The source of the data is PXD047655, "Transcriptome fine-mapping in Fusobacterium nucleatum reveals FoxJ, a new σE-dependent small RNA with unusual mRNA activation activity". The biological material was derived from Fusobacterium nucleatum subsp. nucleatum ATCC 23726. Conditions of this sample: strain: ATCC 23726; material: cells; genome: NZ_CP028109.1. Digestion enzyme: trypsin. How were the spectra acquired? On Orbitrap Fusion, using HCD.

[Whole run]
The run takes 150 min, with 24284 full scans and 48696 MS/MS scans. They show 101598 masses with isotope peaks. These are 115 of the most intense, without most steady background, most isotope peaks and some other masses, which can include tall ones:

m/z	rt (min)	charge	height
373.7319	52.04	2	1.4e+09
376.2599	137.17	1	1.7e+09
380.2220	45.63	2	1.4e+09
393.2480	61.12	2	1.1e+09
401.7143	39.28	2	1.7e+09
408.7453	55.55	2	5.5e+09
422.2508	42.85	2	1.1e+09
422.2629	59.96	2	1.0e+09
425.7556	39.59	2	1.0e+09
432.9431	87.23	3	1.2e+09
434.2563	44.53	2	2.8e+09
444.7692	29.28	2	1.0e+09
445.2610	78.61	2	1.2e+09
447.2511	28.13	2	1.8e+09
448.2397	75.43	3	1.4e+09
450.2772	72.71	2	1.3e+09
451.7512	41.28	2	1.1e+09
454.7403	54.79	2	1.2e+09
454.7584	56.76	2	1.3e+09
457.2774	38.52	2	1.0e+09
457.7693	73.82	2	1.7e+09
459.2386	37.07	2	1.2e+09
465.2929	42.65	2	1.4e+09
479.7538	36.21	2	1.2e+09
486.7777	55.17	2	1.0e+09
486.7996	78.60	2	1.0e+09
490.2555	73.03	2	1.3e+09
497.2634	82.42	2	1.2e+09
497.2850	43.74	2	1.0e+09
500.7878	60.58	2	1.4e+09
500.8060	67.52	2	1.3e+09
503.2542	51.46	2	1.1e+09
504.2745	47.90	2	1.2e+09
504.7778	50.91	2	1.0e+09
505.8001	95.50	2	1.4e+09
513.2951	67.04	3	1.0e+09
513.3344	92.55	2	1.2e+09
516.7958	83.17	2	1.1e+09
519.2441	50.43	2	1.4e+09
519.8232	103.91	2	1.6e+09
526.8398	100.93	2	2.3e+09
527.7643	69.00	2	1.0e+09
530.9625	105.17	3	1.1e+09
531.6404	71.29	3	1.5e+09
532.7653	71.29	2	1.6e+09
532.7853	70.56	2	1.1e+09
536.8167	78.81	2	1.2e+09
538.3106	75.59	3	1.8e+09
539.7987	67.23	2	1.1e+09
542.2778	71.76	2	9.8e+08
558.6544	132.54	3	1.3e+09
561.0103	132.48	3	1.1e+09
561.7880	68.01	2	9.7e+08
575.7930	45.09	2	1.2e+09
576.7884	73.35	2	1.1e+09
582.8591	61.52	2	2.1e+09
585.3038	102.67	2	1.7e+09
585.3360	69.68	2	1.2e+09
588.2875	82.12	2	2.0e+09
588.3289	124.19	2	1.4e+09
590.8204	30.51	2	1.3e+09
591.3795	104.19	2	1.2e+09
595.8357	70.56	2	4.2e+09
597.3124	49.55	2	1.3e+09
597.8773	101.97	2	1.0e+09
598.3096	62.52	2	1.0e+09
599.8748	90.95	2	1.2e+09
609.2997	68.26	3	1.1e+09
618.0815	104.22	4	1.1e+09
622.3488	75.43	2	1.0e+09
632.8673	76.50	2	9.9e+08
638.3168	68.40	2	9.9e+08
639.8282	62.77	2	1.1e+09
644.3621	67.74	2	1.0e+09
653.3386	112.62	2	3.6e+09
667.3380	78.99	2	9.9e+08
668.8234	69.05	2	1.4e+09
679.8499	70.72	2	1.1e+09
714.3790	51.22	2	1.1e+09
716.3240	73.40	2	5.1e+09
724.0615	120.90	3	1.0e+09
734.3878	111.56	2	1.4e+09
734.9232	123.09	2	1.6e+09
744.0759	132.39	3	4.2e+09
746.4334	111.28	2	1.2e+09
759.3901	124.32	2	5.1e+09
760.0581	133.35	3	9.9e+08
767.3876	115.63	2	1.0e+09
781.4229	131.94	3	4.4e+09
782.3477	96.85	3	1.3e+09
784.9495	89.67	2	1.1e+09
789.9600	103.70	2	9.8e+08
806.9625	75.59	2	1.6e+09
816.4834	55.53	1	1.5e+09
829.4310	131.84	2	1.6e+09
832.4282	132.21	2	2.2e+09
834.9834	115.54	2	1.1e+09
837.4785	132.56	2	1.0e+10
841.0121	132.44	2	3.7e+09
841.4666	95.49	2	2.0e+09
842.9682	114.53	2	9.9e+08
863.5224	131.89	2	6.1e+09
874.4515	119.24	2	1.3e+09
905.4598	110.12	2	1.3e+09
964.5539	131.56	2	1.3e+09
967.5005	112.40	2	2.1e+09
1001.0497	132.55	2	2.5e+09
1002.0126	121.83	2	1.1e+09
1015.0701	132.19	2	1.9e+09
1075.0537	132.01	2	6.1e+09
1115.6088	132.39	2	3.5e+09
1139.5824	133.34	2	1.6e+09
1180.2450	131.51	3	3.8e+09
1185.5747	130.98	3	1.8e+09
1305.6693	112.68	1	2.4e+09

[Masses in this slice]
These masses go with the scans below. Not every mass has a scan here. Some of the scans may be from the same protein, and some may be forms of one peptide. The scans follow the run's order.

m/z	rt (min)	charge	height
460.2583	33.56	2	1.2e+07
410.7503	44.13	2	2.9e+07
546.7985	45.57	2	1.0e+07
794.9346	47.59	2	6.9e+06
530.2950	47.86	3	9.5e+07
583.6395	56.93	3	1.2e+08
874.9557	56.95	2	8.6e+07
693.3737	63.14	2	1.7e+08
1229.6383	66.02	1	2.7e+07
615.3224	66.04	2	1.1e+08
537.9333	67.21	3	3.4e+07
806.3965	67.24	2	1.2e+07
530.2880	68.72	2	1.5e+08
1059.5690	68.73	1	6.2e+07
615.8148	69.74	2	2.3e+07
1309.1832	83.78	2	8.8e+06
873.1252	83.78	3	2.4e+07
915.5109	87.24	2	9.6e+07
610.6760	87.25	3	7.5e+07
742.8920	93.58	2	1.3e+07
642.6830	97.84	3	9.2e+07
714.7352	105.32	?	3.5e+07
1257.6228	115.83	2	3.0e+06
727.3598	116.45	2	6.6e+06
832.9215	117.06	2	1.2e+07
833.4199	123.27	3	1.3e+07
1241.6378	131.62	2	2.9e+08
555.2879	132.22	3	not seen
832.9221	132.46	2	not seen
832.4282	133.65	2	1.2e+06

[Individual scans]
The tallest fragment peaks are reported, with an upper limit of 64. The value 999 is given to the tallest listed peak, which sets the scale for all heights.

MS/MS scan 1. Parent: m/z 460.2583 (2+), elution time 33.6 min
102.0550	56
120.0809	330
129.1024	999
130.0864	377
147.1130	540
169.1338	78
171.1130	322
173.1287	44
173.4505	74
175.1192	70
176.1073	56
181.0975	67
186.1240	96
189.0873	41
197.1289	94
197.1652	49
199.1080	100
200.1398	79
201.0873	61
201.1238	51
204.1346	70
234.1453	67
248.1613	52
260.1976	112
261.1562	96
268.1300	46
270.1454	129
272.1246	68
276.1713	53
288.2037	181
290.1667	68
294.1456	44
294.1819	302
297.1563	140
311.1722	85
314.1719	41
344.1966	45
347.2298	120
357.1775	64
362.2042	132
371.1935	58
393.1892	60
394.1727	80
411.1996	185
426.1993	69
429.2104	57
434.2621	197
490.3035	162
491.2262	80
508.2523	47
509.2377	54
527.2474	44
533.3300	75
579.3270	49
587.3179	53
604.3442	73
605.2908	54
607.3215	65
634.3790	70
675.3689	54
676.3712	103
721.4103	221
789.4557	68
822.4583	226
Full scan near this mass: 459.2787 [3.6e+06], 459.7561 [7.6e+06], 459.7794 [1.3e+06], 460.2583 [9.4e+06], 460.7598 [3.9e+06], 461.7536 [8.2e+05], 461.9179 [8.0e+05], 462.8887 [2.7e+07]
Top hit: PTSTVSSIK (very strong, 99%)
Peaks accounted for:
129.1024	y(1)-H2O
130.0864	y(1)-NH3
147.1130	y(1)
171.1130	a(2)
181.0975	b(2)-H2O
199.1080	b(2)
260.1976	y(2)
268.1300	b(3)-H2O
347.2298	y(3)
434.2621	y(4)
533.3300	y(5)
634.3790	y(6)
721.4103	y(7)
822.4583	y(8)

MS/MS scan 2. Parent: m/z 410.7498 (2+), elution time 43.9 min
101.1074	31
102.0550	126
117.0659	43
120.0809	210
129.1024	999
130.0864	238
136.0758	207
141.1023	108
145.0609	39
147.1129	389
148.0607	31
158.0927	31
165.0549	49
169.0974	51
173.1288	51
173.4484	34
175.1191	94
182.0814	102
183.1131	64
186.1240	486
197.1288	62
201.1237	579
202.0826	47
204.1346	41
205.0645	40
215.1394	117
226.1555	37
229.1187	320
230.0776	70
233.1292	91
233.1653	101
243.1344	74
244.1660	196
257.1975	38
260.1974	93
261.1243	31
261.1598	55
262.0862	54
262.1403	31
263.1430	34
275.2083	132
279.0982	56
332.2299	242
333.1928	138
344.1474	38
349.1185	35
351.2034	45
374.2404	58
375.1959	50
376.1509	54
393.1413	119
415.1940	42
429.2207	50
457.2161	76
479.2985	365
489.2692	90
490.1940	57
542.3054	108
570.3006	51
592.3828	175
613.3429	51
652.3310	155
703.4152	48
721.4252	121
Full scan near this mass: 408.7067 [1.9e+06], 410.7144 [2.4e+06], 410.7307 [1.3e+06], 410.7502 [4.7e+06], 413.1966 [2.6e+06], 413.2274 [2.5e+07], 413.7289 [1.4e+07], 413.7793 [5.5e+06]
Top hit: VEIFGKK (very strong, 99%)
Peaks accounted for:
101.1074	Imm-K
102.0550	Imm-E
120.0809	Imm-F
129.1024	y(1)-H2O
130.0864	y(1)-NH3
147.1129	y(1)
201.1237	a(2)
229.1187	b(2)
257.1975	y(2)-H2O
275.2083	y(2)
332.2299	y(3)
333.1928	int. FGK
479.2985	y(4)
489.2692	b(4)
592.3828	y(5)
703.4152	y(6)-H2O
721.4252	y(6)

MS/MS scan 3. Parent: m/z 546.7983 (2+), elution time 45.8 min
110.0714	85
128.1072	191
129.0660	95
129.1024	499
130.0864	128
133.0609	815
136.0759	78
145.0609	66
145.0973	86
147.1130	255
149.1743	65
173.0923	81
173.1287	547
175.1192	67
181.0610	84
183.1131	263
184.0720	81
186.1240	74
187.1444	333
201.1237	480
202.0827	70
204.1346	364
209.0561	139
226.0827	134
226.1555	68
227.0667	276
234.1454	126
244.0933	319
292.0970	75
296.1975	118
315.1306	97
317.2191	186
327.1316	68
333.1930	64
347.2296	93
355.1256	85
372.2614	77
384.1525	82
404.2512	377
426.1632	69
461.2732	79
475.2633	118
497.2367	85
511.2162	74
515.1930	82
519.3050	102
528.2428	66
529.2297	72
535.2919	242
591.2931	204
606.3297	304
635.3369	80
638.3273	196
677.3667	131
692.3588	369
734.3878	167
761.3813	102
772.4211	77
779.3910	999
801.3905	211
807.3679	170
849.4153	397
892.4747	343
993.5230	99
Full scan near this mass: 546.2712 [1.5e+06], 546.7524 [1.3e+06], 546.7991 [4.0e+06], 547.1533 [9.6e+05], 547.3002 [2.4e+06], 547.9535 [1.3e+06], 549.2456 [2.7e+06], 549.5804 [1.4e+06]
Top hit: VTISGSSNLSK (very strong, 99%)
Peaks accounted for:
129.1024	y(1)-H2O
130.0864	y(1)-NH3
147.1130	y(1)
173.1287	a(2)
183.1131	b(2)-H2O
201.1237	b(2)
234.1454	y(2)
296.1975	b(3)-H2O
347.2296	y(3)
461.2732	y(4)
635.3369	y(6)
692.3588	y(7)
761.3813	y(8)-H2O
779.3910	y(8)
892.4747	y(9)
993.5230	y(10)

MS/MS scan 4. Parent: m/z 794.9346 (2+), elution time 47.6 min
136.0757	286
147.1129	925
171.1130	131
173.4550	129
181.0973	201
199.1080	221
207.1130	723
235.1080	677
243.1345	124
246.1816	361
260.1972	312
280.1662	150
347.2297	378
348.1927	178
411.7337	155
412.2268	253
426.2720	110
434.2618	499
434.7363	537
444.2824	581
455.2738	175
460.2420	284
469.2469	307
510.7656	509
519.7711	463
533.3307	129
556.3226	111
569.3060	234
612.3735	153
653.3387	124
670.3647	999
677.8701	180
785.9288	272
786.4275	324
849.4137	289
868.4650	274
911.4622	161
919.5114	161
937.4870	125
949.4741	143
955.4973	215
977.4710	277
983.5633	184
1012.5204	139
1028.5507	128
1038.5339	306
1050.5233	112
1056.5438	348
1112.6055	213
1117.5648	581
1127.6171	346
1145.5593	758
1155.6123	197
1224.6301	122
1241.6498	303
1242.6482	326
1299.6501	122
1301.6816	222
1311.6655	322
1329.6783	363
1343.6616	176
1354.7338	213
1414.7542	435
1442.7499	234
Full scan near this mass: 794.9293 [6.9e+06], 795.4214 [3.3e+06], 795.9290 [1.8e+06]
Relative to scan 1, the neutral mass is about 669.35 Da heavier. Shared peaks include that scan's y(1), y(2), y(3), y(4) and y(5). Moved by the same mass: that scan's b(2) to 868.4650 (b(8) here).
Top hit: RQAVTNPTSTVSSIK (very strong, 99%)
Peaks accounted for:
147.1129	y(1)
171.1130	int. AV
181.0973	int. PT-H2O
199.1080	int. PT
260.1972	y(2)
347.2297	y(3)
411.7337	y(8)^2
434.2618	y(4)
434.7363	b(8)^2
455.2738	b(4)
469.2469	b(9)-H2O^2
519.7711	b(10)-H2O^2
533.3307	y(5)
556.3226	b(5)
569.3060	b(11)-H2O^2
653.3387	b(6)-NH3
670.3647	b(6)
785.9288	precursor-H2O^2
786.4275	precursor-NH3^2
868.4650	b(8)
919.5114	y(9)
937.4870	b(9)-H2O
955.4973	b(9)
1028.5507	a(10)
1038.5339	b(10)-H2O
1056.5438	b(10)
1127.6171	a(11)
1155.6123	b(11)
1224.6301	b(12)-H2O
1242.6482	b(12)
1301.6816	a(13)
1311.6655	b(13)-H2O
1329.6783	b(13)
1414.7542	y(14)-H2O
1442.7499	b(14)
Probably mixed in: AYLEESRQPAPTVK (2+), giving b(2) 235.1080, y(2) 246.1816, b(3) 348.1927, y(4) 444.2824, y(6) 612.3735, b(7) 849.4137, b(8) 977.4710, y(9) 983.5633, y(10) 1112.6055, b(10) 1145.5593, y(11) 1241.6498, b(12) 1343.6616, y(12) 1354.7338

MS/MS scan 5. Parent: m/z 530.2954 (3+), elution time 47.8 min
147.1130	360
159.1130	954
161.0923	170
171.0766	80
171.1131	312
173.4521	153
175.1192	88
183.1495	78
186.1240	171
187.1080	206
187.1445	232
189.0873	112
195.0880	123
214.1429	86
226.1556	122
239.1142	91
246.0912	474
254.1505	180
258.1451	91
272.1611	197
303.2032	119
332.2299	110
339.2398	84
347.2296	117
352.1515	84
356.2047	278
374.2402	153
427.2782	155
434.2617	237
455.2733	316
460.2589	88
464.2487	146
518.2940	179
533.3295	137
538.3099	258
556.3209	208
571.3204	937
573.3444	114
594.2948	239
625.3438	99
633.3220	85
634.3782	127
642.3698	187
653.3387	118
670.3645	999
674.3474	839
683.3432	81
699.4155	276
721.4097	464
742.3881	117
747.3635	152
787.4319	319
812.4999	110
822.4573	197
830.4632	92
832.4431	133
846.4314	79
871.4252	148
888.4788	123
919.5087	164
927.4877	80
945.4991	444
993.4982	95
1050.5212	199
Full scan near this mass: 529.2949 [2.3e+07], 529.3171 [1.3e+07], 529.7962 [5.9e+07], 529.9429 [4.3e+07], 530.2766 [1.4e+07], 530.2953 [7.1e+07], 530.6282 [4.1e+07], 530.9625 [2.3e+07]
Same neutral mass as scan 4, in a different charge state and at about the same time. Recurring here: scan 4's b(4), b(5), b(6), y(1), y(3), y(4), y(5) and y(9).
Top hit: RQAVTNPTSTVSSIK (very strong, 99%)
Peaks accounted for:
147.1130	y(1)
254.1505	int. AVT-H2O
272.1611	int. AVT
347.2296	y(3)
356.2047	b(3)
427.2782	a(4)
434.2617	y(4)
455.2733	b(4)
460.2589	y(9)^2
533.3295	y(5)
538.3099	b(5)-H2O
556.3209	b(5)
634.3782	y(6)
642.3698	a(6)
653.3387	b(6)-NH3
670.3645	b(6)
721.4097	y(7)
822.4573	y(8)
919.5087	y(9)
Probably mixed in: SVLTHGFVNDGEGKK (3+), giving b(2) 187.1080, y(3) 332.2299, y(5) 518.2940, y(6) 633.3220, b(7) 742.3881, y(7) 747.3635, y(8) 846.4314, y(9) 993.4982, y(10) 1050.5212

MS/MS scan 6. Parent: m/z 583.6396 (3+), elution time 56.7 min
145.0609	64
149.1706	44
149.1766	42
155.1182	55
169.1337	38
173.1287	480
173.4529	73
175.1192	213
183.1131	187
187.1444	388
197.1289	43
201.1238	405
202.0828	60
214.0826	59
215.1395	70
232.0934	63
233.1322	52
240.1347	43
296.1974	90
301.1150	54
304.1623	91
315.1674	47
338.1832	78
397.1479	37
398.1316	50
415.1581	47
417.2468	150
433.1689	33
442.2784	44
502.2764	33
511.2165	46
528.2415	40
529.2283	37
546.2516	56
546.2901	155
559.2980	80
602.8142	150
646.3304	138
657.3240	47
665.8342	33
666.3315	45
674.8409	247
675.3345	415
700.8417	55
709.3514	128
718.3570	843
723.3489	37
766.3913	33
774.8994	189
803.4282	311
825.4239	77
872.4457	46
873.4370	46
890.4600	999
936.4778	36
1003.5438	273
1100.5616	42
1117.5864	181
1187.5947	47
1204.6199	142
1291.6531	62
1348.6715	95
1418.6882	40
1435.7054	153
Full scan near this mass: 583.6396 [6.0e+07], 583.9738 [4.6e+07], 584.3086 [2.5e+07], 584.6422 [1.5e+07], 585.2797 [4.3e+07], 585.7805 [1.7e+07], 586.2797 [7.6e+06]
Compared with scan 3, this peptide measures about 656.31 Da heavier. Recurring here: scan 3's b(2). Shifted by that mass: scan 3's y(1) to 803.4282 (y(6) here), y(2) to 890.4600 (y(7) here), y(3) to 1003.5438 (y(8) here), y(4) to 1117.5864 (y(9) here), y(6) to 1291.6531 (y(11) here).
Top hit: VTISGSSNLSKEEIER (very strong, 99%)
Peaks accounted for:
145.0609	int. SG
173.1287	a(2)
175.1192	y(1)
183.1131	b(2)-H2O
187.1444	int. TI-CO
197.1289	int. TI-H2O
201.1238	b(2)
202.0828	int. SN
214.0826	int. SGS-H2O
215.1395	int. TI
232.0934	int. SGS
296.1974	b(3)-H2O
304.1623	y(2)
315.1674	int. SNL
417.2468	y(3)
502.2764	y(8)^2
546.2901	y(4)
559.2980	y(9)^2
602.8142	y(10)^2
646.3304	y(11)^2
657.3240	y(5)-H2O
665.8342	y(12)-H2O^2
666.3315	y(12)-NH3^2
674.8409	y(12)^2
675.3345	y(5)
709.3514	y(13)-H2O^2
718.3570	y(13)^2
766.3913	y(14)-NH3^2
774.8994	y(14)^2
803.4282	y(6)
825.4239	y(15)^2
872.4457	y(7)-H2O
873.4370	y(7)-NH3
890.4600	y(7)
1003.5438	y(8)
1100.5616	y(9)-NH3
1117.5864	y(9)
1187.5947	y(10)-NH3
1204.6199	y(10)
1291.6531	y(11)
1348.6715	y(12)
1418.6882	y(13)-NH3
1435.7054	y(13)

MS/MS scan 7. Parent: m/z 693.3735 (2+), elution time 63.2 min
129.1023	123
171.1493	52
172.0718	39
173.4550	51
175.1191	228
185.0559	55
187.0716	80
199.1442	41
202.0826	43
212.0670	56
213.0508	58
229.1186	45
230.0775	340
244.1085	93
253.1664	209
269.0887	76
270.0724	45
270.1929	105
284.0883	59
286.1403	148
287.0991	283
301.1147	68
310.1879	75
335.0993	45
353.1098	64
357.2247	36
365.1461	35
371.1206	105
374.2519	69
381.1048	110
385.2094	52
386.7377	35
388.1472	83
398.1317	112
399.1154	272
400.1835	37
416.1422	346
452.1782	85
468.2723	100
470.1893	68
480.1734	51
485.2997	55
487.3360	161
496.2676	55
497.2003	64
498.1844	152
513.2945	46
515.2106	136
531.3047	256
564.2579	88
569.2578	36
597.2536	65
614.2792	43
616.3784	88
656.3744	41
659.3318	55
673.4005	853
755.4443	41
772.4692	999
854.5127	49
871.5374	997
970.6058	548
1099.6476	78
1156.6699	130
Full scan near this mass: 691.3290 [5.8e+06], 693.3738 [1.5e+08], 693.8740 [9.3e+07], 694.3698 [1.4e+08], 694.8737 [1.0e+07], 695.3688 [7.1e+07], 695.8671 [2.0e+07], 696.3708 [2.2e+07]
Top hit: DNGEVVVGEIAKR (very strong, 99%)
Peaks accounted for:
171.1493	int. VV-CO
172.0718	int. NG
175.1191	y(1)
187.0716	int. GE
199.1442	int. VV
202.0826	a(2)
212.0670	b(2)-H2O
213.0508	b(2)-NH3
229.1186	int. EV
230.0775	b(2)
269.0887	b(3)-H2O
270.0724	b(3)-NH3
286.1403	int. GEV
287.0991	b(3)
301.1147	int. NGE
357.2247	y(3)-NH3
374.2519	y(3)
385.2094	int. GEVV
386.7377	y(7)^2
388.1472	a(4)
398.1317	b(4)-H2O
399.1154	b(4)-NH3
400.1835	int. NGEV
416.1422	b(4)
487.3360	y(4)
497.2003	b(5)-H2O
498.1844	b(5)-NH3
515.2106	b(5)
597.2536	b(6)-NH3
614.2792	b(6)
616.3784	y(5)
656.3744	y(6)-NH3
673.4005	y(6)
755.4443	y(7)-NH3
772.4692	y(7)
854.5127	y(8)-NH3
871.5374	y(8)
970.6058	y(9)
1099.6476	y(10)
1156.6699	y(11)

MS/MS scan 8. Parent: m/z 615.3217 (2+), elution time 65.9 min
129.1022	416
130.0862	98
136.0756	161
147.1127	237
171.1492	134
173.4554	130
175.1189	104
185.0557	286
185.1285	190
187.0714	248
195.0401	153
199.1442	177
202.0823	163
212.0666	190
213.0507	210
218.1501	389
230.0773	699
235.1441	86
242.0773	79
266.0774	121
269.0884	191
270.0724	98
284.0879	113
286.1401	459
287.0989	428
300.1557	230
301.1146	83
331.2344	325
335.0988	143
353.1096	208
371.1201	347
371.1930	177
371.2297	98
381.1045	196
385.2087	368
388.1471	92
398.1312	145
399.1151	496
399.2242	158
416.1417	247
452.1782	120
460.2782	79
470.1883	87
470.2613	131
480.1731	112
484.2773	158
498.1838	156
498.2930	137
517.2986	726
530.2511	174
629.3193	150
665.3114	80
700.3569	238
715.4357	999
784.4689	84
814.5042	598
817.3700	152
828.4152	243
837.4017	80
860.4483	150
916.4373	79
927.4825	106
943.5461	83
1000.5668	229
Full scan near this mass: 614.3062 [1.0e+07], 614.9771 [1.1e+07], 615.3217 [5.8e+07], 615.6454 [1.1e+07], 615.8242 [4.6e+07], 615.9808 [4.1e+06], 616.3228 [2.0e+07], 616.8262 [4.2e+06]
Compared with scan 7, the neutral mass is about 156.10 Da lighter. Shared peaks include scan 7's b(2), b(3) and b(4). Shifted by that mass: that scan's y(3) to 218.1501 (y(2) here), y(4) to 331.2344 (y(3) here), y(5) to 460.2782 (y(4) here), y(6) to 517.2986 (y(5) here), y(8) to 715.4357 (y(7) here).
Top hit: DNGEVVVGEIAK (very strong, 99%)
Peaks accounted for:
129.1022	y(1)-H2O
130.0862	y(1)-NH3
147.1127	y(1)
171.1492	int. VV-CO
185.1285	int. IA
187.0714	int. GE
199.1442	int. VV
202.0823	a(2)
212.0666	b(2)-H2O
213.0507	b(2)-NH3
218.1501	y(2)
230.0773	b(2)
269.0884	b(3)-H2O
270.0724	b(3)-NH3
286.1401	int. GEV
287.0989	b(3)
300.1557	int. GEI
301.1146	int. NGE
331.2344	y(3)
371.1930	int. GEIA
385.2087	int. GEVV
388.1471	a(4)
398.1312	b(4)-H2O
399.1151	b(4)-NH3
399.2242	int. VGEI
416.1417	b(4)
460.2782	y(4)
498.1838	b(5)-NH3
517.2986	y(5)
715.4357	y(7)
814.5042	y(8)
943.5461	y(9)
1000.5668	y(10)
Probably mixed in: TKGEAGTGDVVQAVSHMR (3+), giving y(1) 175.1189, y(4) 530.2511, y(5) 629.3193, y(6) 700.3569, b(9) 817.3700, y(7) 828.4152, b(10) 916.4373, y(8) 927.4825

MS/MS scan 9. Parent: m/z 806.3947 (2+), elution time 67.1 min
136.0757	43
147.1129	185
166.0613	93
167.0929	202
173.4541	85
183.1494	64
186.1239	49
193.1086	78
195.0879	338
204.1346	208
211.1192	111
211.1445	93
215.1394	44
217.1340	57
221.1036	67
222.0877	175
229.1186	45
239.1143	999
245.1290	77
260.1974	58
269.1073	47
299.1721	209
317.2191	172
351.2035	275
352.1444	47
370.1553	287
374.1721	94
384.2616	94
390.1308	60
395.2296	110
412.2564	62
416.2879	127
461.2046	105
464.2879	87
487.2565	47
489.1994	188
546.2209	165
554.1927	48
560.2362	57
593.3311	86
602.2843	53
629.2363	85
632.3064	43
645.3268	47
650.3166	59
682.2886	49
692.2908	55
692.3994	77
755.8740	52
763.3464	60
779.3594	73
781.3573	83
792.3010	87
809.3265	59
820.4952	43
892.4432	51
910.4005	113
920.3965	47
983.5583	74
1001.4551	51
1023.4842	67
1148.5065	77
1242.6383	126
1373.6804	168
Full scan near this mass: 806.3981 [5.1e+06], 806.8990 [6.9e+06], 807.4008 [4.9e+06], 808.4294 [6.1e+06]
Top hit: THMGSDYKVEIFGK (very strong, 99%)
Peaks accounted for:
136.0757	Imm-Y
147.1129	y(1)
186.1239	y(2)-H2O
204.1346	y(2)
211.1192	a(2)
221.1036	b(2)-H2O
229.1186	int. VE
239.1143	b(2)
269.1073	int. HM
351.2035	y(3)
352.1444	b(3)-H2O
370.1553	b(3)
464.2879	y(4)
593.3311	y(5)
629.2363	b(6)
692.3994	y(6)
755.8740	y(13)^2
792.3010	b(7)
820.4952	y(7)
920.3965	b(8)
983.5583	y(8)
1001.4551	b(9)-H2O
1148.5065	b(10)
1242.6383	y(11)
1373.6804	y(12)

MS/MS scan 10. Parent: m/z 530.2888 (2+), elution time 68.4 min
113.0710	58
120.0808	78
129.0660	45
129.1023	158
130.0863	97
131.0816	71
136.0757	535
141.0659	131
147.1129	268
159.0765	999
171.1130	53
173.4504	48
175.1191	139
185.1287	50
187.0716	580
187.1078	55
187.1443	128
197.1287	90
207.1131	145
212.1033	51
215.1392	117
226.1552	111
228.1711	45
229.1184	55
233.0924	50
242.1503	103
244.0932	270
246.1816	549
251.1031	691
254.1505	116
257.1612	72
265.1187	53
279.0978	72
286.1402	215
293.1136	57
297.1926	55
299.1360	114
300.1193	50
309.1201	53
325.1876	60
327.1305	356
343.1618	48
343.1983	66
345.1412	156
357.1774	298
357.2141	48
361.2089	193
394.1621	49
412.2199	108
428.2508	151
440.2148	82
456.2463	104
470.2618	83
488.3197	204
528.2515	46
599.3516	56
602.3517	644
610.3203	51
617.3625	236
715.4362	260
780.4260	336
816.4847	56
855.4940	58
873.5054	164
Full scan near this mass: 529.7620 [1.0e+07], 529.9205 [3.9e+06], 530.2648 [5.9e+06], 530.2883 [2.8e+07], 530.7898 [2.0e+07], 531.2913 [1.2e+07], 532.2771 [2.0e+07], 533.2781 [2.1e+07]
Top hit: DAGTIAGLDVK (very strong, 99%)
Peaks accounted for:
129.0660	int. AG
129.1023	y(1)-H2O
130.0863	y(1)-NH3
147.1129	y(1)
159.0765	a(2)
171.1130	int. GL
185.1287	int. IA
187.0716	b(2)
187.1443	int. TI-CO
197.1287	int. TI-H2O
215.1392	int. TI
228.1711	y(2)-H2O
229.1184	int. LD
242.1503	int. IAG
244.0932	b(3)
246.1816	y(2)
286.1402	int. GLD
327.1305	b(4)-H2O
343.1983	y(3)-H2O
345.1412	b(4)
357.1774	int. AGLD
361.2089	y(3)
428.2508	y(9)-H2O^2
440.2148	b(5)-H2O
602.3517	y(6)
715.4362	y(7)
816.4847	y(8)
855.4940	y(9)-H2O
873.5054	y(9)

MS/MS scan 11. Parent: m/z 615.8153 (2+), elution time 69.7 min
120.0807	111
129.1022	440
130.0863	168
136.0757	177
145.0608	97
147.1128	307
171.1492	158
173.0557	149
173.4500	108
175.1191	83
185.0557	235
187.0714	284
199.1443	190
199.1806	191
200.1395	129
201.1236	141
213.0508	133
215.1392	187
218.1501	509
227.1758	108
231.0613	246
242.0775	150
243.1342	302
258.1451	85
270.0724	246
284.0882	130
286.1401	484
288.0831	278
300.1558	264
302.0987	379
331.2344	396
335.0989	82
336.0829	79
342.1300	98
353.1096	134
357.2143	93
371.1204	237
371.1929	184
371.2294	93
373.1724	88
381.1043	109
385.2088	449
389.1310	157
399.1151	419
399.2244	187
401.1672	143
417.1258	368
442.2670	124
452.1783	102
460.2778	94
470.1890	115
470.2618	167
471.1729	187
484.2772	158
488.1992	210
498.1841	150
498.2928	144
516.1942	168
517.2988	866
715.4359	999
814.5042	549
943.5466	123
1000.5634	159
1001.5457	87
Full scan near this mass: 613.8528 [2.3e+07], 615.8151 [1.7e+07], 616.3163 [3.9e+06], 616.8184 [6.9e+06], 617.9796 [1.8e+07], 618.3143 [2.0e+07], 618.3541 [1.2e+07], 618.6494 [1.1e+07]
Relative to scan 8, this peptide measures about 0.99 Da heavier. The peaks in common include scan 8's y(2), y(3), y(4), y(5), y(7), y(8), y(9) and y(10). Moved by the same mass: that scan's b(2) to 231.0613, b(3) to 288.0831, b(4) to 417.1258.
Top hit: DN[+0.9840]GEVVVGEIAK (very strong, 98%)
Peaks accounted for:
129.1022	y(1)-H2O
130.0863	y(1)-NH3
145.0608	int. N[+0.9840]G-CO
147.1128	y(1)
171.1492	int. VV-CO
173.0557	int. N[+0.9840]G
187.0714	int. GE
199.1443	int. VV
200.1395	y(2)-H2O
201.1236	y(2)-NH3
213.0508	b(2)-H2O
215.1392	int. EI-CO
218.1501	y(2)
231.0613	b(2)
243.1342	int. EI
270.0724	b(3)-H2O
284.0882	int. N[+0.9840]GE-H2O
286.1401	int. GEV
288.0831	b(3)
300.1558	int. GEI
302.0987	int. N[+0.9840]GE
331.2344	y(3)
371.1929	int. GEIA
385.2088	int. GEVV
389.1310	a(4)
399.1151	b(4)-H2O
399.2244	int. VGEI
401.1672	int. N[+0.9840]GEV
417.1258	b(4)
442.2670	y(4)-H2O
460.2778	y(4)
488.1992	a(5)
498.1841	b(5)-H2O
516.1942	b(5)
517.2988	y(5)
715.4359	y(7)
814.5042	y(8)
943.5466	y(9)
1000.5634	y(10)

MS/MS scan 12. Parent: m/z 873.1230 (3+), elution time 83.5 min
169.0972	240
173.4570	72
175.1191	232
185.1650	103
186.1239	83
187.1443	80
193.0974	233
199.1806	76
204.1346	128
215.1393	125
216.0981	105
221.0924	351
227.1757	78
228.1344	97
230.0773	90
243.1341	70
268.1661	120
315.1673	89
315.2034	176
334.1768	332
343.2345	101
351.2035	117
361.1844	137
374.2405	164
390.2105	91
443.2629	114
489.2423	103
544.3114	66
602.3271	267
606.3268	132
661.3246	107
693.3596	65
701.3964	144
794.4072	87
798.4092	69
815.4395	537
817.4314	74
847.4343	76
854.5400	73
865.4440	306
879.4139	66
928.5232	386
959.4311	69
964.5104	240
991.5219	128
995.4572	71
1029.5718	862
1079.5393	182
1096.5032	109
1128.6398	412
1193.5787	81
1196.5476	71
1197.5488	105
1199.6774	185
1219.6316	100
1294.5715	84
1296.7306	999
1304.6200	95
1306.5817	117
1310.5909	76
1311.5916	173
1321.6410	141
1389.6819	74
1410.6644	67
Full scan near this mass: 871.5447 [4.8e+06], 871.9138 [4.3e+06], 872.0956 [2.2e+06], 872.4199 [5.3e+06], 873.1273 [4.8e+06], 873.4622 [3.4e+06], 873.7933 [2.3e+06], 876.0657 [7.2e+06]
Top hit: KSQVYSTAVDNQPAVTINVLQGER (very strong, 99%)
Peaks accounted for:
169.0972	int. PA
175.1191	y(1)
187.1443	int. TI-CO
215.1393	int. TI
216.0981	int. SQ
228.1344	int. QV
230.0773	int. DN
268.1661	int. PAV
315.1673	int. SQV
351.2035	y(6)^2
361.1844	y(3)
443.2629	b(4)
489.2423	y(4)
602.3271	y(5)
606.3268	b(5)
661.3246	b(12)^2
693.3596	b(6)
701.3964	y(6)
794.4072	b(7)
798.4092	y(7)-NH3
815.4395	y(7)
847.4343	b(8)-H2O
865.4440	b(8)
928.5232	y(8)
964.5104	b(9)
1029.5718	y(9)
1079.5393	b(10)
1128.6398	y(10)
1193.5787	b(11)
1199.6774	y(11)
1296.7306	y(12)
1304.6200	b(12)-NH3
1321.6410	b(12)
Probably mixed in: GYLVNTTDENFDGLGK (2+), giving y(2) 204.1346, b(2) 221.0924, b(3) 334.1768, y(4) 374.2405, y(11) 1196.5476, y(12) 1310.5909

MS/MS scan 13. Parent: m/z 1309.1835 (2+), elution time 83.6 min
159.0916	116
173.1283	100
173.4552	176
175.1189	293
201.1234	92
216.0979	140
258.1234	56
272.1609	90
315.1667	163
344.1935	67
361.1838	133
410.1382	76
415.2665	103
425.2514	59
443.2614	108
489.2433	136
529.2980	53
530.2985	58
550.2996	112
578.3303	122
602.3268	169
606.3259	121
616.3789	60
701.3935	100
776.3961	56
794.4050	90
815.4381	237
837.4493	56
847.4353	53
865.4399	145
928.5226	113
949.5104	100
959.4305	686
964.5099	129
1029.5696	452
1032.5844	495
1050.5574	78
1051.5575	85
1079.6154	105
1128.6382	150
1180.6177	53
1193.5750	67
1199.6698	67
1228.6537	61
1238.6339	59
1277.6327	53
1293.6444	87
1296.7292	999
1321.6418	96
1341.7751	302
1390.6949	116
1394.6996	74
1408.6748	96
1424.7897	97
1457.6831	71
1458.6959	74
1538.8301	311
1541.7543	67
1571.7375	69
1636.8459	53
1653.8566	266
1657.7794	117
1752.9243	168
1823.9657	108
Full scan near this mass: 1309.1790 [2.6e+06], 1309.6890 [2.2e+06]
The same neutral mass as scan 12, in a different charge state and at about the same time. The peaks in common include that scan's y(5), y(6), y(7), y(8), y(9), y(10), y(11) and y(12).
Top hit: KSQVYSTAVDNQPAVTINVLQGER (very strong, 99%)
Peaks accounted for:
173.1283	int. VT-CO
175.1189	y(1)
201.1234	int. VT
216.0979	int. SQ
272.1609	int. TAV
315.1667	int. SQV
344.1935	b(3)
361.1838	y(3)
415.2665	a(4)
425.2514	b(4)-H2O
443.2614	b(4)
489.2433	y(4)
578.3303	a(5)
602.3268	y(5)
606.3259	b(5)
701.3935	y(6)
776.3961	b(7)-H2O
794.4050	b(7)
815.4381	y(7)
837.4493	a(8)
847.4353	b(8)-H2O
865.4399	b(8)
928.5226	y(8)
964.5099	b(9)
1029.5696	y(9)
1128.6382	y(10)
1193.5750	b(11)
1199.6698	y(11)
1293.6444	a(12)
1296.7292	y(12)
1321.6418	b(12)
1424.7897	y(13)
1538.8301	y(14)
1653.8566	y(15)
1752.9243	y(16)
1823.9657	y(17)

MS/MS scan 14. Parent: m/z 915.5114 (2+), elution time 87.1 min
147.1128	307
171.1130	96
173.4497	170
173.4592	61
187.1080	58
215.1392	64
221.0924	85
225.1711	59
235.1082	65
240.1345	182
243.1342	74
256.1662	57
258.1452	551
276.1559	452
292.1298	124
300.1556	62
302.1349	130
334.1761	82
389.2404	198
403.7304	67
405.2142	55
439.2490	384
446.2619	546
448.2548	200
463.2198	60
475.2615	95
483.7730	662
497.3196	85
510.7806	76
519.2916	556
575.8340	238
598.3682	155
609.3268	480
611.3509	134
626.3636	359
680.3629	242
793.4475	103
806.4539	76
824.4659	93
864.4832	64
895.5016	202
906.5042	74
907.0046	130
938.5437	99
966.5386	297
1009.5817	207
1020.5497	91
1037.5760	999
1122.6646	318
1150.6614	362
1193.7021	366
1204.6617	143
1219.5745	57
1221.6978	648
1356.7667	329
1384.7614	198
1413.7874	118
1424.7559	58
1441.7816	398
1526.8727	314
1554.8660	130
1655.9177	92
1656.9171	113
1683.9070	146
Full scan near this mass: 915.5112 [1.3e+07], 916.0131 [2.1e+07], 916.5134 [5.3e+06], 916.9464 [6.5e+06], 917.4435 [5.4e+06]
Top hit: RIINEPTAAALAYGLEK (very strong, 99%)
Peaks accounted for:
147.1128	y(1)
171.1130	int. GL
215.1392	int. LE-CO
221.0924	int. YG
235.1082	int. AY
243.1342	int. LE
256.1662	int. AAL
258.1452	y(2)-H2O
276.1559	y(2)
292.1298	int. AYG
300.1556	int. GLE
334.1761	int. YGL
389.2404	y(3)
405.2142	int. LAYG
439.2490	b(8)-H2O^2
446.2619	y(4)
448.2548	b(8)^2
463.2198	int. YGLE
475.2615	b(9)-NH3^2
483.7730	b(9)^2
497.3196	b(4)
510.7806	b(10)-NH3^2
519.2916	b(10)^2
575.8340	b(11)^2
598.3682	a(5)
609.3268	y(5)
611.3509	b(12)^2
626.3636	b(5)
680.3629	y(6)
793.4475	y(7)
806.4539	b(7)-H2O
824.4659	b(7)
864.4832	y(8)
895.5016	b(8)
906.5042	precursor-H2O^2
907.0046	precursor-NH3^2
938.5437	a(9)
966.5386	b(9)
1009.5817	a(10)
1020.5497	b(10)-NH3
1037.5760	b(10)
1122.6646	a(11)
1150.6614	b(11)
1193.7021	a(12)
1204.6617	y(12)
1221.6978	b(12)
1356.7667	a(13)
1384.7614	b(13)
1413.7874	a(14)
1424.7559	b(14)-NH3
1441.7816	b(14)
1526.8727	a(15)
1554.8660	b(15)
1655.9177	y(16)-H2O
1656.9171	y(16)-H2O iso1
1683.9070	b(16)

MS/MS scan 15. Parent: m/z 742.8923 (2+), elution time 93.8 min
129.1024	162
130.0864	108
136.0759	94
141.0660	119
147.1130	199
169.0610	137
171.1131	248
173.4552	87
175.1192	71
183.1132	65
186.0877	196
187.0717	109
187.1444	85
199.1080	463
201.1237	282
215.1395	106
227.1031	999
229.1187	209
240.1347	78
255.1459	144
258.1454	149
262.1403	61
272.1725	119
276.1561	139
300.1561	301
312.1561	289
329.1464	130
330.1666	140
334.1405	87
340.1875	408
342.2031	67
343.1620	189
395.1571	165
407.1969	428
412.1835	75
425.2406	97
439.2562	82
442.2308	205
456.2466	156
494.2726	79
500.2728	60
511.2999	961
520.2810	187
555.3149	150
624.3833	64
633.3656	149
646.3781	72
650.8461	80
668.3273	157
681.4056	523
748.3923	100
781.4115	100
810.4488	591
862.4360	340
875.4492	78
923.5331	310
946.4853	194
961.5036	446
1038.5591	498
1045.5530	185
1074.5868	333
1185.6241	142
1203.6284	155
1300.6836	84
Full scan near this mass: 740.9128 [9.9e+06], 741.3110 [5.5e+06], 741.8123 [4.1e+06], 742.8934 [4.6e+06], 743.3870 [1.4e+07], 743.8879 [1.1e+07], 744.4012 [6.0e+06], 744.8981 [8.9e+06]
Top hit: LGEFN[+0.9840]LEGIPAAPR (very strong, 99%)
Peaks accounted for:
171.1131	b(2)
175.1192	y(1)
240.1347	int. PAA
255.1459	y(2)-NH3
272.1725	y(2)
300.1561	b(3)
334.1405	int. GEF
494.2726	y(5)-NH3
511.2999	y(5)
624.3833	y(6)
681.4056	y(7)
810.4488	y(8)
923.5331	y(9)
1038.5591	y(10)
1185.6241	y(11)

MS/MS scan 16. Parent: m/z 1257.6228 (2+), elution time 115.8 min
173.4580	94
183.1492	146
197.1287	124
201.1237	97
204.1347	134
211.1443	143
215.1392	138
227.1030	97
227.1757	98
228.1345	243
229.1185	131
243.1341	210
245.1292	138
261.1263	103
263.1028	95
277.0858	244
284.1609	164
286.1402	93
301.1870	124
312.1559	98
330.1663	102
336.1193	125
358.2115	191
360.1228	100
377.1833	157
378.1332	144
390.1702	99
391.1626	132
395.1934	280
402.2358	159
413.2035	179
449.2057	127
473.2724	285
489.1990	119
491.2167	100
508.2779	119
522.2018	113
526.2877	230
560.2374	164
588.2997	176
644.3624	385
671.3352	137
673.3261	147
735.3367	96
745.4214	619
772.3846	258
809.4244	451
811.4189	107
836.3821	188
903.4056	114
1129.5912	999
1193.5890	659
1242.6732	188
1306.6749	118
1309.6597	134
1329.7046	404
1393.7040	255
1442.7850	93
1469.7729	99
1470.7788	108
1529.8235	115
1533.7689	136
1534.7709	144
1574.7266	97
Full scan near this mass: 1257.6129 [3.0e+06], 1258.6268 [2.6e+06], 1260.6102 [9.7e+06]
Top hit: ELSTLM[+15.9949]ETSISLPFITM[+15.9949]DATGPK (very strong, 99%)
Peaks accounted for:
215.1392	a(2)
243.1341	b(2)
284.1609	y(3)-NH3
301.1870	y(3)
312.1559	b(3)-H2O
330.1663	b(3)
358.2115	int. LPF
360.1228	int. M[+15.9949]ET-H2O
378.1332	int. M[+15.9949]ET
390.1702	int. LM[+15.9949]E
402.2358	y(4)
413.2035	b(4)-H2O
449.2057	int. STLM[+15.9949]
473.2724	y(5)
491.2167	int. TLM[+15.9949]E
526.2877	b(5)-H2O
588.2997	y(6)
671.3352	y(7)-CH4SO
673.3261	b(6)-H2O
735.3367	y(7)
772.3846	y(8)-CH4SO
836.3821	y(8)
903.4056	b(8)-H2O
1129.5912	y(11)-CH4SO
1193.5890	y(11)
1242.6732	y(12)-CH4SO
1306.6749	y(12)
1329.7046	y(13)-CH4SO
1393.7040	y(13)
1442.7850	y(14)-CH4SO
1529.8235	y(15)-CH4SO

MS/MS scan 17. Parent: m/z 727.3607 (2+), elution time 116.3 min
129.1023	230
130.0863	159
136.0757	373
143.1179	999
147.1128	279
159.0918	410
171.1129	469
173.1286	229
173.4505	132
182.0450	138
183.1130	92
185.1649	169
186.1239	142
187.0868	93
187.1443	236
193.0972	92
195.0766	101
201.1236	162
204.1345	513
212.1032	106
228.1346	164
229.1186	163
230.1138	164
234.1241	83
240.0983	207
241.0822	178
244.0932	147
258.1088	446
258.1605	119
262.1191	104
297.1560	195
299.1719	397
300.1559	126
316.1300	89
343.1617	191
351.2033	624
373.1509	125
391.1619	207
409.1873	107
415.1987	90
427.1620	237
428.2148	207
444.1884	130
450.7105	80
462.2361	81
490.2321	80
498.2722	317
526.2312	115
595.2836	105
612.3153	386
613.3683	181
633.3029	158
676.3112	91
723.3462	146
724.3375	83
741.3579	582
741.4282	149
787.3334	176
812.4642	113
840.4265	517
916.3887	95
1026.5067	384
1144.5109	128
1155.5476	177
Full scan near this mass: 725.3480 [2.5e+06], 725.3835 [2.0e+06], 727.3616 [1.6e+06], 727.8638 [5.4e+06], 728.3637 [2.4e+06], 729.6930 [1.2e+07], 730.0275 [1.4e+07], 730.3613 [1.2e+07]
Top hit: AVQEWVENFFGK (very strong, 99%)
Peaks accounted for:
129.1023	y(1)-H2O
130.0863	y(1)-NH3
143.1179	a(2)
147.1128	y(1)
159.0918	Imm-W
171.1129	b(2)
186.1239	y(2)-H2O
201.1236	int. VE-CO
204.1345	y(2)
228.1346	int. VQ
229.1186	int. VE
230.1138	int. QE-CO
234.1241	int. NF-CO
240.0983	int. QE-H2O
244.0932	int. EN
258.1088	int. QE
262.1191	int. NF
299.1719	b(3)
316.1300	int. EW
343.1617	int. VEN
351.2033	y(3)
373.1509	int. ENF-H2O
391.1619	int. ENF
409.1873	int. NFF
415.1987	int. EWV
428.2148	b(4)
444.1884	int. QEW
490.2321	int. VENF
498.2722	y(4)
595.2836	y(5)-NH3
612.3153	y(5)
633.3029	y(10)-H2O^2
723.3462	y(6)-H2O
724.3375	y(6)-NH3
741.3579	y(6)
840.4265	y(7)
1026.5067	y(8)
1155.5476	y(9)

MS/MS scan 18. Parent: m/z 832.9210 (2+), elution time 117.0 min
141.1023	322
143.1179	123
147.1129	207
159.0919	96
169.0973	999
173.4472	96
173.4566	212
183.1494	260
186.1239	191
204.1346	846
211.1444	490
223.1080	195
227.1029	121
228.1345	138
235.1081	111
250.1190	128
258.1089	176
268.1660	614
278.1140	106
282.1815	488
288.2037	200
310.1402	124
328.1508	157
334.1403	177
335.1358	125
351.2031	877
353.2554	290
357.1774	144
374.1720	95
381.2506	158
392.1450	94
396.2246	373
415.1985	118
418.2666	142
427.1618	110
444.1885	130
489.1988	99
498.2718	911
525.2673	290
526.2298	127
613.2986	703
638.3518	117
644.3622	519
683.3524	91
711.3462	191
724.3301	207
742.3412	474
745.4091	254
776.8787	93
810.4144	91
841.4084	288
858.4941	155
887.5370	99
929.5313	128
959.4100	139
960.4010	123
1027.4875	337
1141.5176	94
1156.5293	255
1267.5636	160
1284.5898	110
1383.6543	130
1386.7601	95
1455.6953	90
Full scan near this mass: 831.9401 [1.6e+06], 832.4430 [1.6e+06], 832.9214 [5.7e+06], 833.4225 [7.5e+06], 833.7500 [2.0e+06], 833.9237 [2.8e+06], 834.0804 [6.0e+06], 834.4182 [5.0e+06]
Compared with scan 17, the neutral mass is about 211.12 Da heavier. Recurring here: scan 17's y(1), y(2), y(3) and y(4).
Top hit: IPAVQEWVEN[+0.9840]FFGK (very strong, 99%)
Peaks accounted for:
141.1023	int. PA-CO
147.1129	y(1)
159.0919	Imm-W
169.0973	int. PA
183.1494	a(2)
186.1239	y(2)-H2O
204.1346	y(2)
211.1444	b(2)
228.1345	int. VQ
258.1089	int. QE
268.1660	int. PAV
282.1815	b(3)
351.2031	y(3)
353.2554	a(4)
357.1774	int. VQE
381.2506	b(4)
392.1450	int. EN[+0.9840]F
396.2246	int. PAVQ
415.1985	int. EWV
444.1885	int. QEW
498.2718	y(4)
525.2673	int. PAVQE
613.2986	y(5)
638.3518	b(6)
711.3462	int. PAVQEW
724.3301	y(6)-H2O
742.3412	y(6)
841.4084	y(7)
1027.4875	y(8)
1156.5293	y(9)
1267.5636	y(10)-NH3
1284.5898	y(10)
1383.6543	y(11)

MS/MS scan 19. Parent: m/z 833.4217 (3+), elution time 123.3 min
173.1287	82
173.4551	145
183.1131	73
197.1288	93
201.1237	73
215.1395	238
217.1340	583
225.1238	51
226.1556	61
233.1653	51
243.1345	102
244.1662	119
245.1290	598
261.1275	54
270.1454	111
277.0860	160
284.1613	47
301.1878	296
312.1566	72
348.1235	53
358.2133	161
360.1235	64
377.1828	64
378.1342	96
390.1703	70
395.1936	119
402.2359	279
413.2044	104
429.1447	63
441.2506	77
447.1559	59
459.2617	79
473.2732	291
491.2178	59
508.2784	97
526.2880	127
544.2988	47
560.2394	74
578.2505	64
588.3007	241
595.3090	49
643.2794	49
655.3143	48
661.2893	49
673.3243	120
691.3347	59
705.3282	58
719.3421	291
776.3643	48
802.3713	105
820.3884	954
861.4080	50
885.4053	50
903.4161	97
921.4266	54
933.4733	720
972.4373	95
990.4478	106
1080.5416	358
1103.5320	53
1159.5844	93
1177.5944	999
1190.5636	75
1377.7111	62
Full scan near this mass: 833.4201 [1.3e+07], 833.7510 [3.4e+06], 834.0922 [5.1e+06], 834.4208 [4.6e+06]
Compared with scan 16, the neutral mass is about 15.99 Da lighter. The peaks in common include scan 16's b(2), y(3), y(4), y(5) and y(6). Moved by the same mass: that scan's y(7) to 719.3421, y(11) to 1177.5944, y(13) to 1377.7111.
Top hit: ELSTLM[+15.9949]ETSISLPFITMDATGPK (very strong, 99%)
Peaks accounted for:
173.1287	int. LS-CO
183.1131	int. LS-H2O
201.1237	int. LS
215.1395	a(2)
217.1340	int. PF-CO
225.1238	b(2)-H2O
226.1556	y(2)-H2O
243.1345	b(2)
244.1662	y(2)
245.1290	int. PF
261.1275	int. LM[+15.9949]
277.0860	int. M[+15.9949]E
284.1613	y(3)-NH3
301.1878	y(3)
312.1566	b(3)-H2O
348.1235	int. TMD
358.2133	int. LPF
360.1235	int. M[+15.9949]ET-H2O
378.1342	int. M[+15.9949]ET
390.1703	int. LM[+15.9949]E
402.2359	y(4)
413.2044	b(4)-H2O
459.2617	int. PFIT
473.2732	y(5)
491.2178	int. TLM[+15.9949]E
526.2880	b(5)-H2O
544.2988	b(5)
588.3007	y(6)
673.3243	b(6)-H2O
691.3347	b(6)
705.3282	int. PFITMD
719.3421	y(7)
802.3713	b(7)-H2O
903.4161	b(8)-H2O
921.4266	b(8)
933.4733	y(9)
990.4478	b(9)-H2O
1080.5416	y(10)
1103.5320	b(10)-H2O
1159.5844	y(11)-H2O
1177.5944	y(11)
1190.5636	b(11)-H2O
1377.7111	y(13)

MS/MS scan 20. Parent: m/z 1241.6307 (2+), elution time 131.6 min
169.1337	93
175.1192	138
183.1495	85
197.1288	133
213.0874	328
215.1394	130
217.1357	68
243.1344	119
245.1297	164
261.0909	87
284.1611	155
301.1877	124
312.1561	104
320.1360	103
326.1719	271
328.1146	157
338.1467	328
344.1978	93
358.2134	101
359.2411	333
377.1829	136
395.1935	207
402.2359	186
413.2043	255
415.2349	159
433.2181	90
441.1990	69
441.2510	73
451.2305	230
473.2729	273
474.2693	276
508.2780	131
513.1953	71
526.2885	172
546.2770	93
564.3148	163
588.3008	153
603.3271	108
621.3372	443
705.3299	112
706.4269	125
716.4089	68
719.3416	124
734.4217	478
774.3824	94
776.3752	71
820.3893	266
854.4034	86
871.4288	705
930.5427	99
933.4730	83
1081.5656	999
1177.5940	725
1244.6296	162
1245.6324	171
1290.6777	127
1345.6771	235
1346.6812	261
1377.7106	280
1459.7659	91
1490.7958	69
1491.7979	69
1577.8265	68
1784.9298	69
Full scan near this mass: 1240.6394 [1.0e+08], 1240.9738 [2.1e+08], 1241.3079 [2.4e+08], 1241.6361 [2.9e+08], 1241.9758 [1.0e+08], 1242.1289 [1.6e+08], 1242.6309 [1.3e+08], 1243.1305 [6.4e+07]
Compared with scan 19, the neutral mass is about 16.00 Da lighter. Shared peaks include scan 19's y(3), y(4), y(5), y(6), y(7), y(9), y(11) and y(13).
Top hit: ELSTLMETSISLPFITMDATGPK (very strong, 99%)
Peaks accounted for:
215.1394	a(2)
243.1344	b(2)
284.1611	y(3)-NH3
301.1877	y(3)
312.1561	b(3)-H2O
358.2134	int. LPF
402.2359	y(4)
413.2043	b(4)-H2O
473.2729	y(5)
526.2885	b(5)-H2O
588.3008	y(6)
705.3299	int. PFITMD
719.3416	y(7)
820.3893	y(8)
933.4730	y(9)
1177.5940	y(11)
1290.6777	y(12)
1377.7106	y(13)
1490.7958	y(14)
1491.7979	y(14) iso1
1577.8265	y(15)

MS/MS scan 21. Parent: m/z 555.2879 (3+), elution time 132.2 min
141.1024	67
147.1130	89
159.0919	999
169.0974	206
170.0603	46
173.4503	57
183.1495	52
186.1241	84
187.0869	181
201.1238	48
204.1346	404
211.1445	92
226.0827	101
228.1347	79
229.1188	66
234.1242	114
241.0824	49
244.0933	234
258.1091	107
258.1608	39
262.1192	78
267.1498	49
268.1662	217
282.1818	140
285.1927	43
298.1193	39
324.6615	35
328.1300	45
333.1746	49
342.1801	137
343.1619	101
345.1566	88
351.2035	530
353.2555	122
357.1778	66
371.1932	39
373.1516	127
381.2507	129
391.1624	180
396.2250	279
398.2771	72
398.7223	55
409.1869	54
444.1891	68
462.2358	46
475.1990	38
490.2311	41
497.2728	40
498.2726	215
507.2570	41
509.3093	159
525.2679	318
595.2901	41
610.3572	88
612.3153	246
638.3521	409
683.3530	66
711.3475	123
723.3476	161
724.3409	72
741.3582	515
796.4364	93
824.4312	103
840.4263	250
Compared with scan 18, the neutral mass is about 0.99 Da lighter. The peaks in common include scan 18's b(2), b(3), b(4), b(6), y(1), y(2), y(3) and y(4). Moved by the same mass: scan 18's y(5) to 612.3153, y(6) to 741.3582, y(7) to 840.4263.
Top hit: IPAVQEWVENFFGK (very strong, 99%)
Peaks accounted for:
141.1024	int. PA-CO
147.1130	y(1)
159.0919	Imm-W
169.0974	int. PA
183.1495	a(2)
186.1241	y(2)-H2O
201.1238	int. VE-CO
204.1346	y(2)
211.1445	b(2)
226.0827	int. EN-H2O
228.1347	int. VQ
229.1188	int. VE
234.1242	int. NF-CO
244.0933	int. EN
258.1091	int. QE
262.1192	int. NF
268.1662	int. PAV
282.1818	b(3)
343.1619	int. VEN
351.2035	y(3)
353.2555	a(4)
357.1778	int. VQE
373.1516	int. ENF-H2O
381.2507	b(4)
391.1624	int. ENF
396.2250	int. PAVQ
409.1869	int. NFF
444.1891	int. QEW
490.2311	int. VENF
498.2726	y(4)
509.3093	b(5)
525.2679	int. PAVQE
595.2901	y(5)-NH3
610.3572	a(6)
612.3153	y(5)
638.3521	b(6)
711.3475	int. PAVQEW
723.3476	y(6)-H2O
741.3582	y(6)
796.4364	a(7)
824.4312	b(7)
840.4263	y(7)

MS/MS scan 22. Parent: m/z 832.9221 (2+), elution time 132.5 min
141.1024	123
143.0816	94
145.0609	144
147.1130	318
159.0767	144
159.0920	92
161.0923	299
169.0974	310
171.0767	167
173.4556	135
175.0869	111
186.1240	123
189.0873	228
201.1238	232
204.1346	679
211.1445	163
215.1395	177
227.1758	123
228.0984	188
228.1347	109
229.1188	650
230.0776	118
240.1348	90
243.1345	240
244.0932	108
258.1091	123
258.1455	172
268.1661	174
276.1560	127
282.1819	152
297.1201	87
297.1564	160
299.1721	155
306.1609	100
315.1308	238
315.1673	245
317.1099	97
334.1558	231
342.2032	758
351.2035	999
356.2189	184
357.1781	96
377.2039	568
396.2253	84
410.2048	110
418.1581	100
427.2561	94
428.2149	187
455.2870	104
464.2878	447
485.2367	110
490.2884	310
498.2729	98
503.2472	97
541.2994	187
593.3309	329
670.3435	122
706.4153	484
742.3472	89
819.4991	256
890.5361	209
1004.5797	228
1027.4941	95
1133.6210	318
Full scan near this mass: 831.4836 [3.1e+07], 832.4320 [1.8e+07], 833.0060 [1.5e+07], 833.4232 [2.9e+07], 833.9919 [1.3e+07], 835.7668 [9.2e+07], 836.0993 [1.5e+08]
Same precursor as scan 18, but 16 min later. Shared peaks include scan 18's b(2), b(3), y(1), y(2), y(3), y(4), y(6) and y(8).
Top hit: IPAVQEWVEN[+0.9840]FFGK (strong, 95%)
Peaks accounted for:
147.1130	y(1)
159.0920	Imm-W
186.1240	y(2)-H2O
204.1346	y(2)
211.1445	b(2)
282.1819	b(3)
351.2035	y(3)
498.2729	y(4)
742.3472	y(6)
1027.4941	y(8)

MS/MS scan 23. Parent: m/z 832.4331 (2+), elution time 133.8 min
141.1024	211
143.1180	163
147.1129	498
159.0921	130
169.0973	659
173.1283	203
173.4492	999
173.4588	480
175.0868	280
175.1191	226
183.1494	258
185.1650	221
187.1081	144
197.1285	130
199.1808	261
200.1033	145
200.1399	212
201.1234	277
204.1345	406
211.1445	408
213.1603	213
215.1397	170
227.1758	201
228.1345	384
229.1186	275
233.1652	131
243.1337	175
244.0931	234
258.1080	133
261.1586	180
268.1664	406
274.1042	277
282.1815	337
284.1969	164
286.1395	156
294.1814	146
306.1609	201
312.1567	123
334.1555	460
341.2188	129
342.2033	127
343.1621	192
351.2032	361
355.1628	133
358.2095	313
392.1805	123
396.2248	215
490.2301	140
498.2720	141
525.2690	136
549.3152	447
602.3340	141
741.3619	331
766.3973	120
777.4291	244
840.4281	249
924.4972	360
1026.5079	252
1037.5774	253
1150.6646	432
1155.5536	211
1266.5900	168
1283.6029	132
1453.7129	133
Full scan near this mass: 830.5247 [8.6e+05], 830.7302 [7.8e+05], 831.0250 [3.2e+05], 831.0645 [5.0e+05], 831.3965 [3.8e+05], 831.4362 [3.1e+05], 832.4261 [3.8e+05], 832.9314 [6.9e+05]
Same neutral mass as scan 21, at another charge, but 2 min later. The peaks in common include scan 21's b(2), b(3), y(1), y(2), y(3), y(4), y(6) and y(7).
Top hit: IPAVQEWVENFFGK (strong, 90%)
Peaks accounted for:
147.1129	y(1)
159.0921	Imm-W
183.1494	a(2)
187.1081	y(2)-NH3
204.1345	y(2)
211.1445	b(2)
268.1664	int. PAV
282.1815	b(3)
343.1621	int. VEN
351.2032	y(3)
396.2248	int. PAVQ
490.2301	int. VENF
498.2720	y(4)
525.2690	int. PAVQE
741.3619	y(6)
840.4281	y(7)
1026.5079	y(8)
1155.5536	y(9)
1266.5900	y(10)-NH3
1283.6029	y(10)
1453.7129	y(12)
Probably mixed in: DGQDVLLFIDNIFR (2+), giving y(1) 175.1191, y(4) 549.3152, y(6) 777.4291, y(7) 924.4972, y(8) 1037.5774, y(9) 1150.6646

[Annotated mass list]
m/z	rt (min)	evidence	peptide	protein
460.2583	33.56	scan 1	PTSTVSSIK	dnaK
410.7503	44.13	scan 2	VEIFGKK	dnaK
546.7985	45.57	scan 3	VTISGSSNLSK	dnaK
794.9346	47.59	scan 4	RQAVTNPTSTVSSIK	dnaK
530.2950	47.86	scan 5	RQAVTNPTSTVSSIK	dnaK
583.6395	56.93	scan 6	VTISGSSNLSKEEIER	dnaK
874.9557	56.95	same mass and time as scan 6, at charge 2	VTISGSSNLSKEEIER	dnaK
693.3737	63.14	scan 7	DNGEVVVGEIAKR	dnaK
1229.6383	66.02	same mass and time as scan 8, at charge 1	DNGEVVVGEIAK	dnaK
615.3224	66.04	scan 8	DNGEVVVGEIAK	dnaK
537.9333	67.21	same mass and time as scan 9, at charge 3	THMGSDYKVEIFGK	dnaK
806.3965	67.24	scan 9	THMGSDYKVEIFGK	dnaK
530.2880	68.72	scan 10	DAGTIAGLDVK	dnaK
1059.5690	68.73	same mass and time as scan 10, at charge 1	DAGTIAGLDVK	dnaK
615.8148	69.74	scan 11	DN[+0.9840]GEVVVGEIAK	dnaK
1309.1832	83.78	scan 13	KSQVYSTAVDNQPAVTINVLQGER	dnaK
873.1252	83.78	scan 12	KSQVYSTAVDNQPAVTINVLQGER	dnaK
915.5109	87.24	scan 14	RIINEPTAAALAYGLEK	dnaK
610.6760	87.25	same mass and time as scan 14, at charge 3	RIINEPTAAALAYGLEK	dnaK
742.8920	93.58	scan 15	LGEFN[+0.9840]LEGIPAAPR	dnaK
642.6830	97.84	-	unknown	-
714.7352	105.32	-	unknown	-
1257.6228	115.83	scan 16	ELSTLM[+15.9949]ETSISLPFITM[+15.9949]DATGPK	dnaK
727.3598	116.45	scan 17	AVQEWVENFFGK	dnaK
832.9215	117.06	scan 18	IPAVQEWVEN[+0.9840]FFGK	dnaK
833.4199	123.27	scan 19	ELSTLM[+15.9949]ETSISLPFITMDATGPK	dnaK
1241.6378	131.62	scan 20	ELSTLMETSISLPFITMDATGPK	dnaK
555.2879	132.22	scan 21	IPAVQEWVENFFGK	dnaK
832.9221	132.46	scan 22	IPAVQEWVEN[+0.9840]FFGK	dnaK
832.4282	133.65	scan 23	IPAVQEWVENFFGK	dnaK

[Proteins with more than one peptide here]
- Scans 1, 2, 3, 4, 5, 6, 7, 8, 9, 10, 11, 12, 13, 14, 15, 16, 17, 18, 19, 20, 21, 22 and 23: 15 peptides of Chaperone protein DnaK (dnaK, Q8RH05). These scans cover residues 44-85, 132-159, 243-265, 317-330, 393-416, 425-438 and 470-485 of its 607 residues.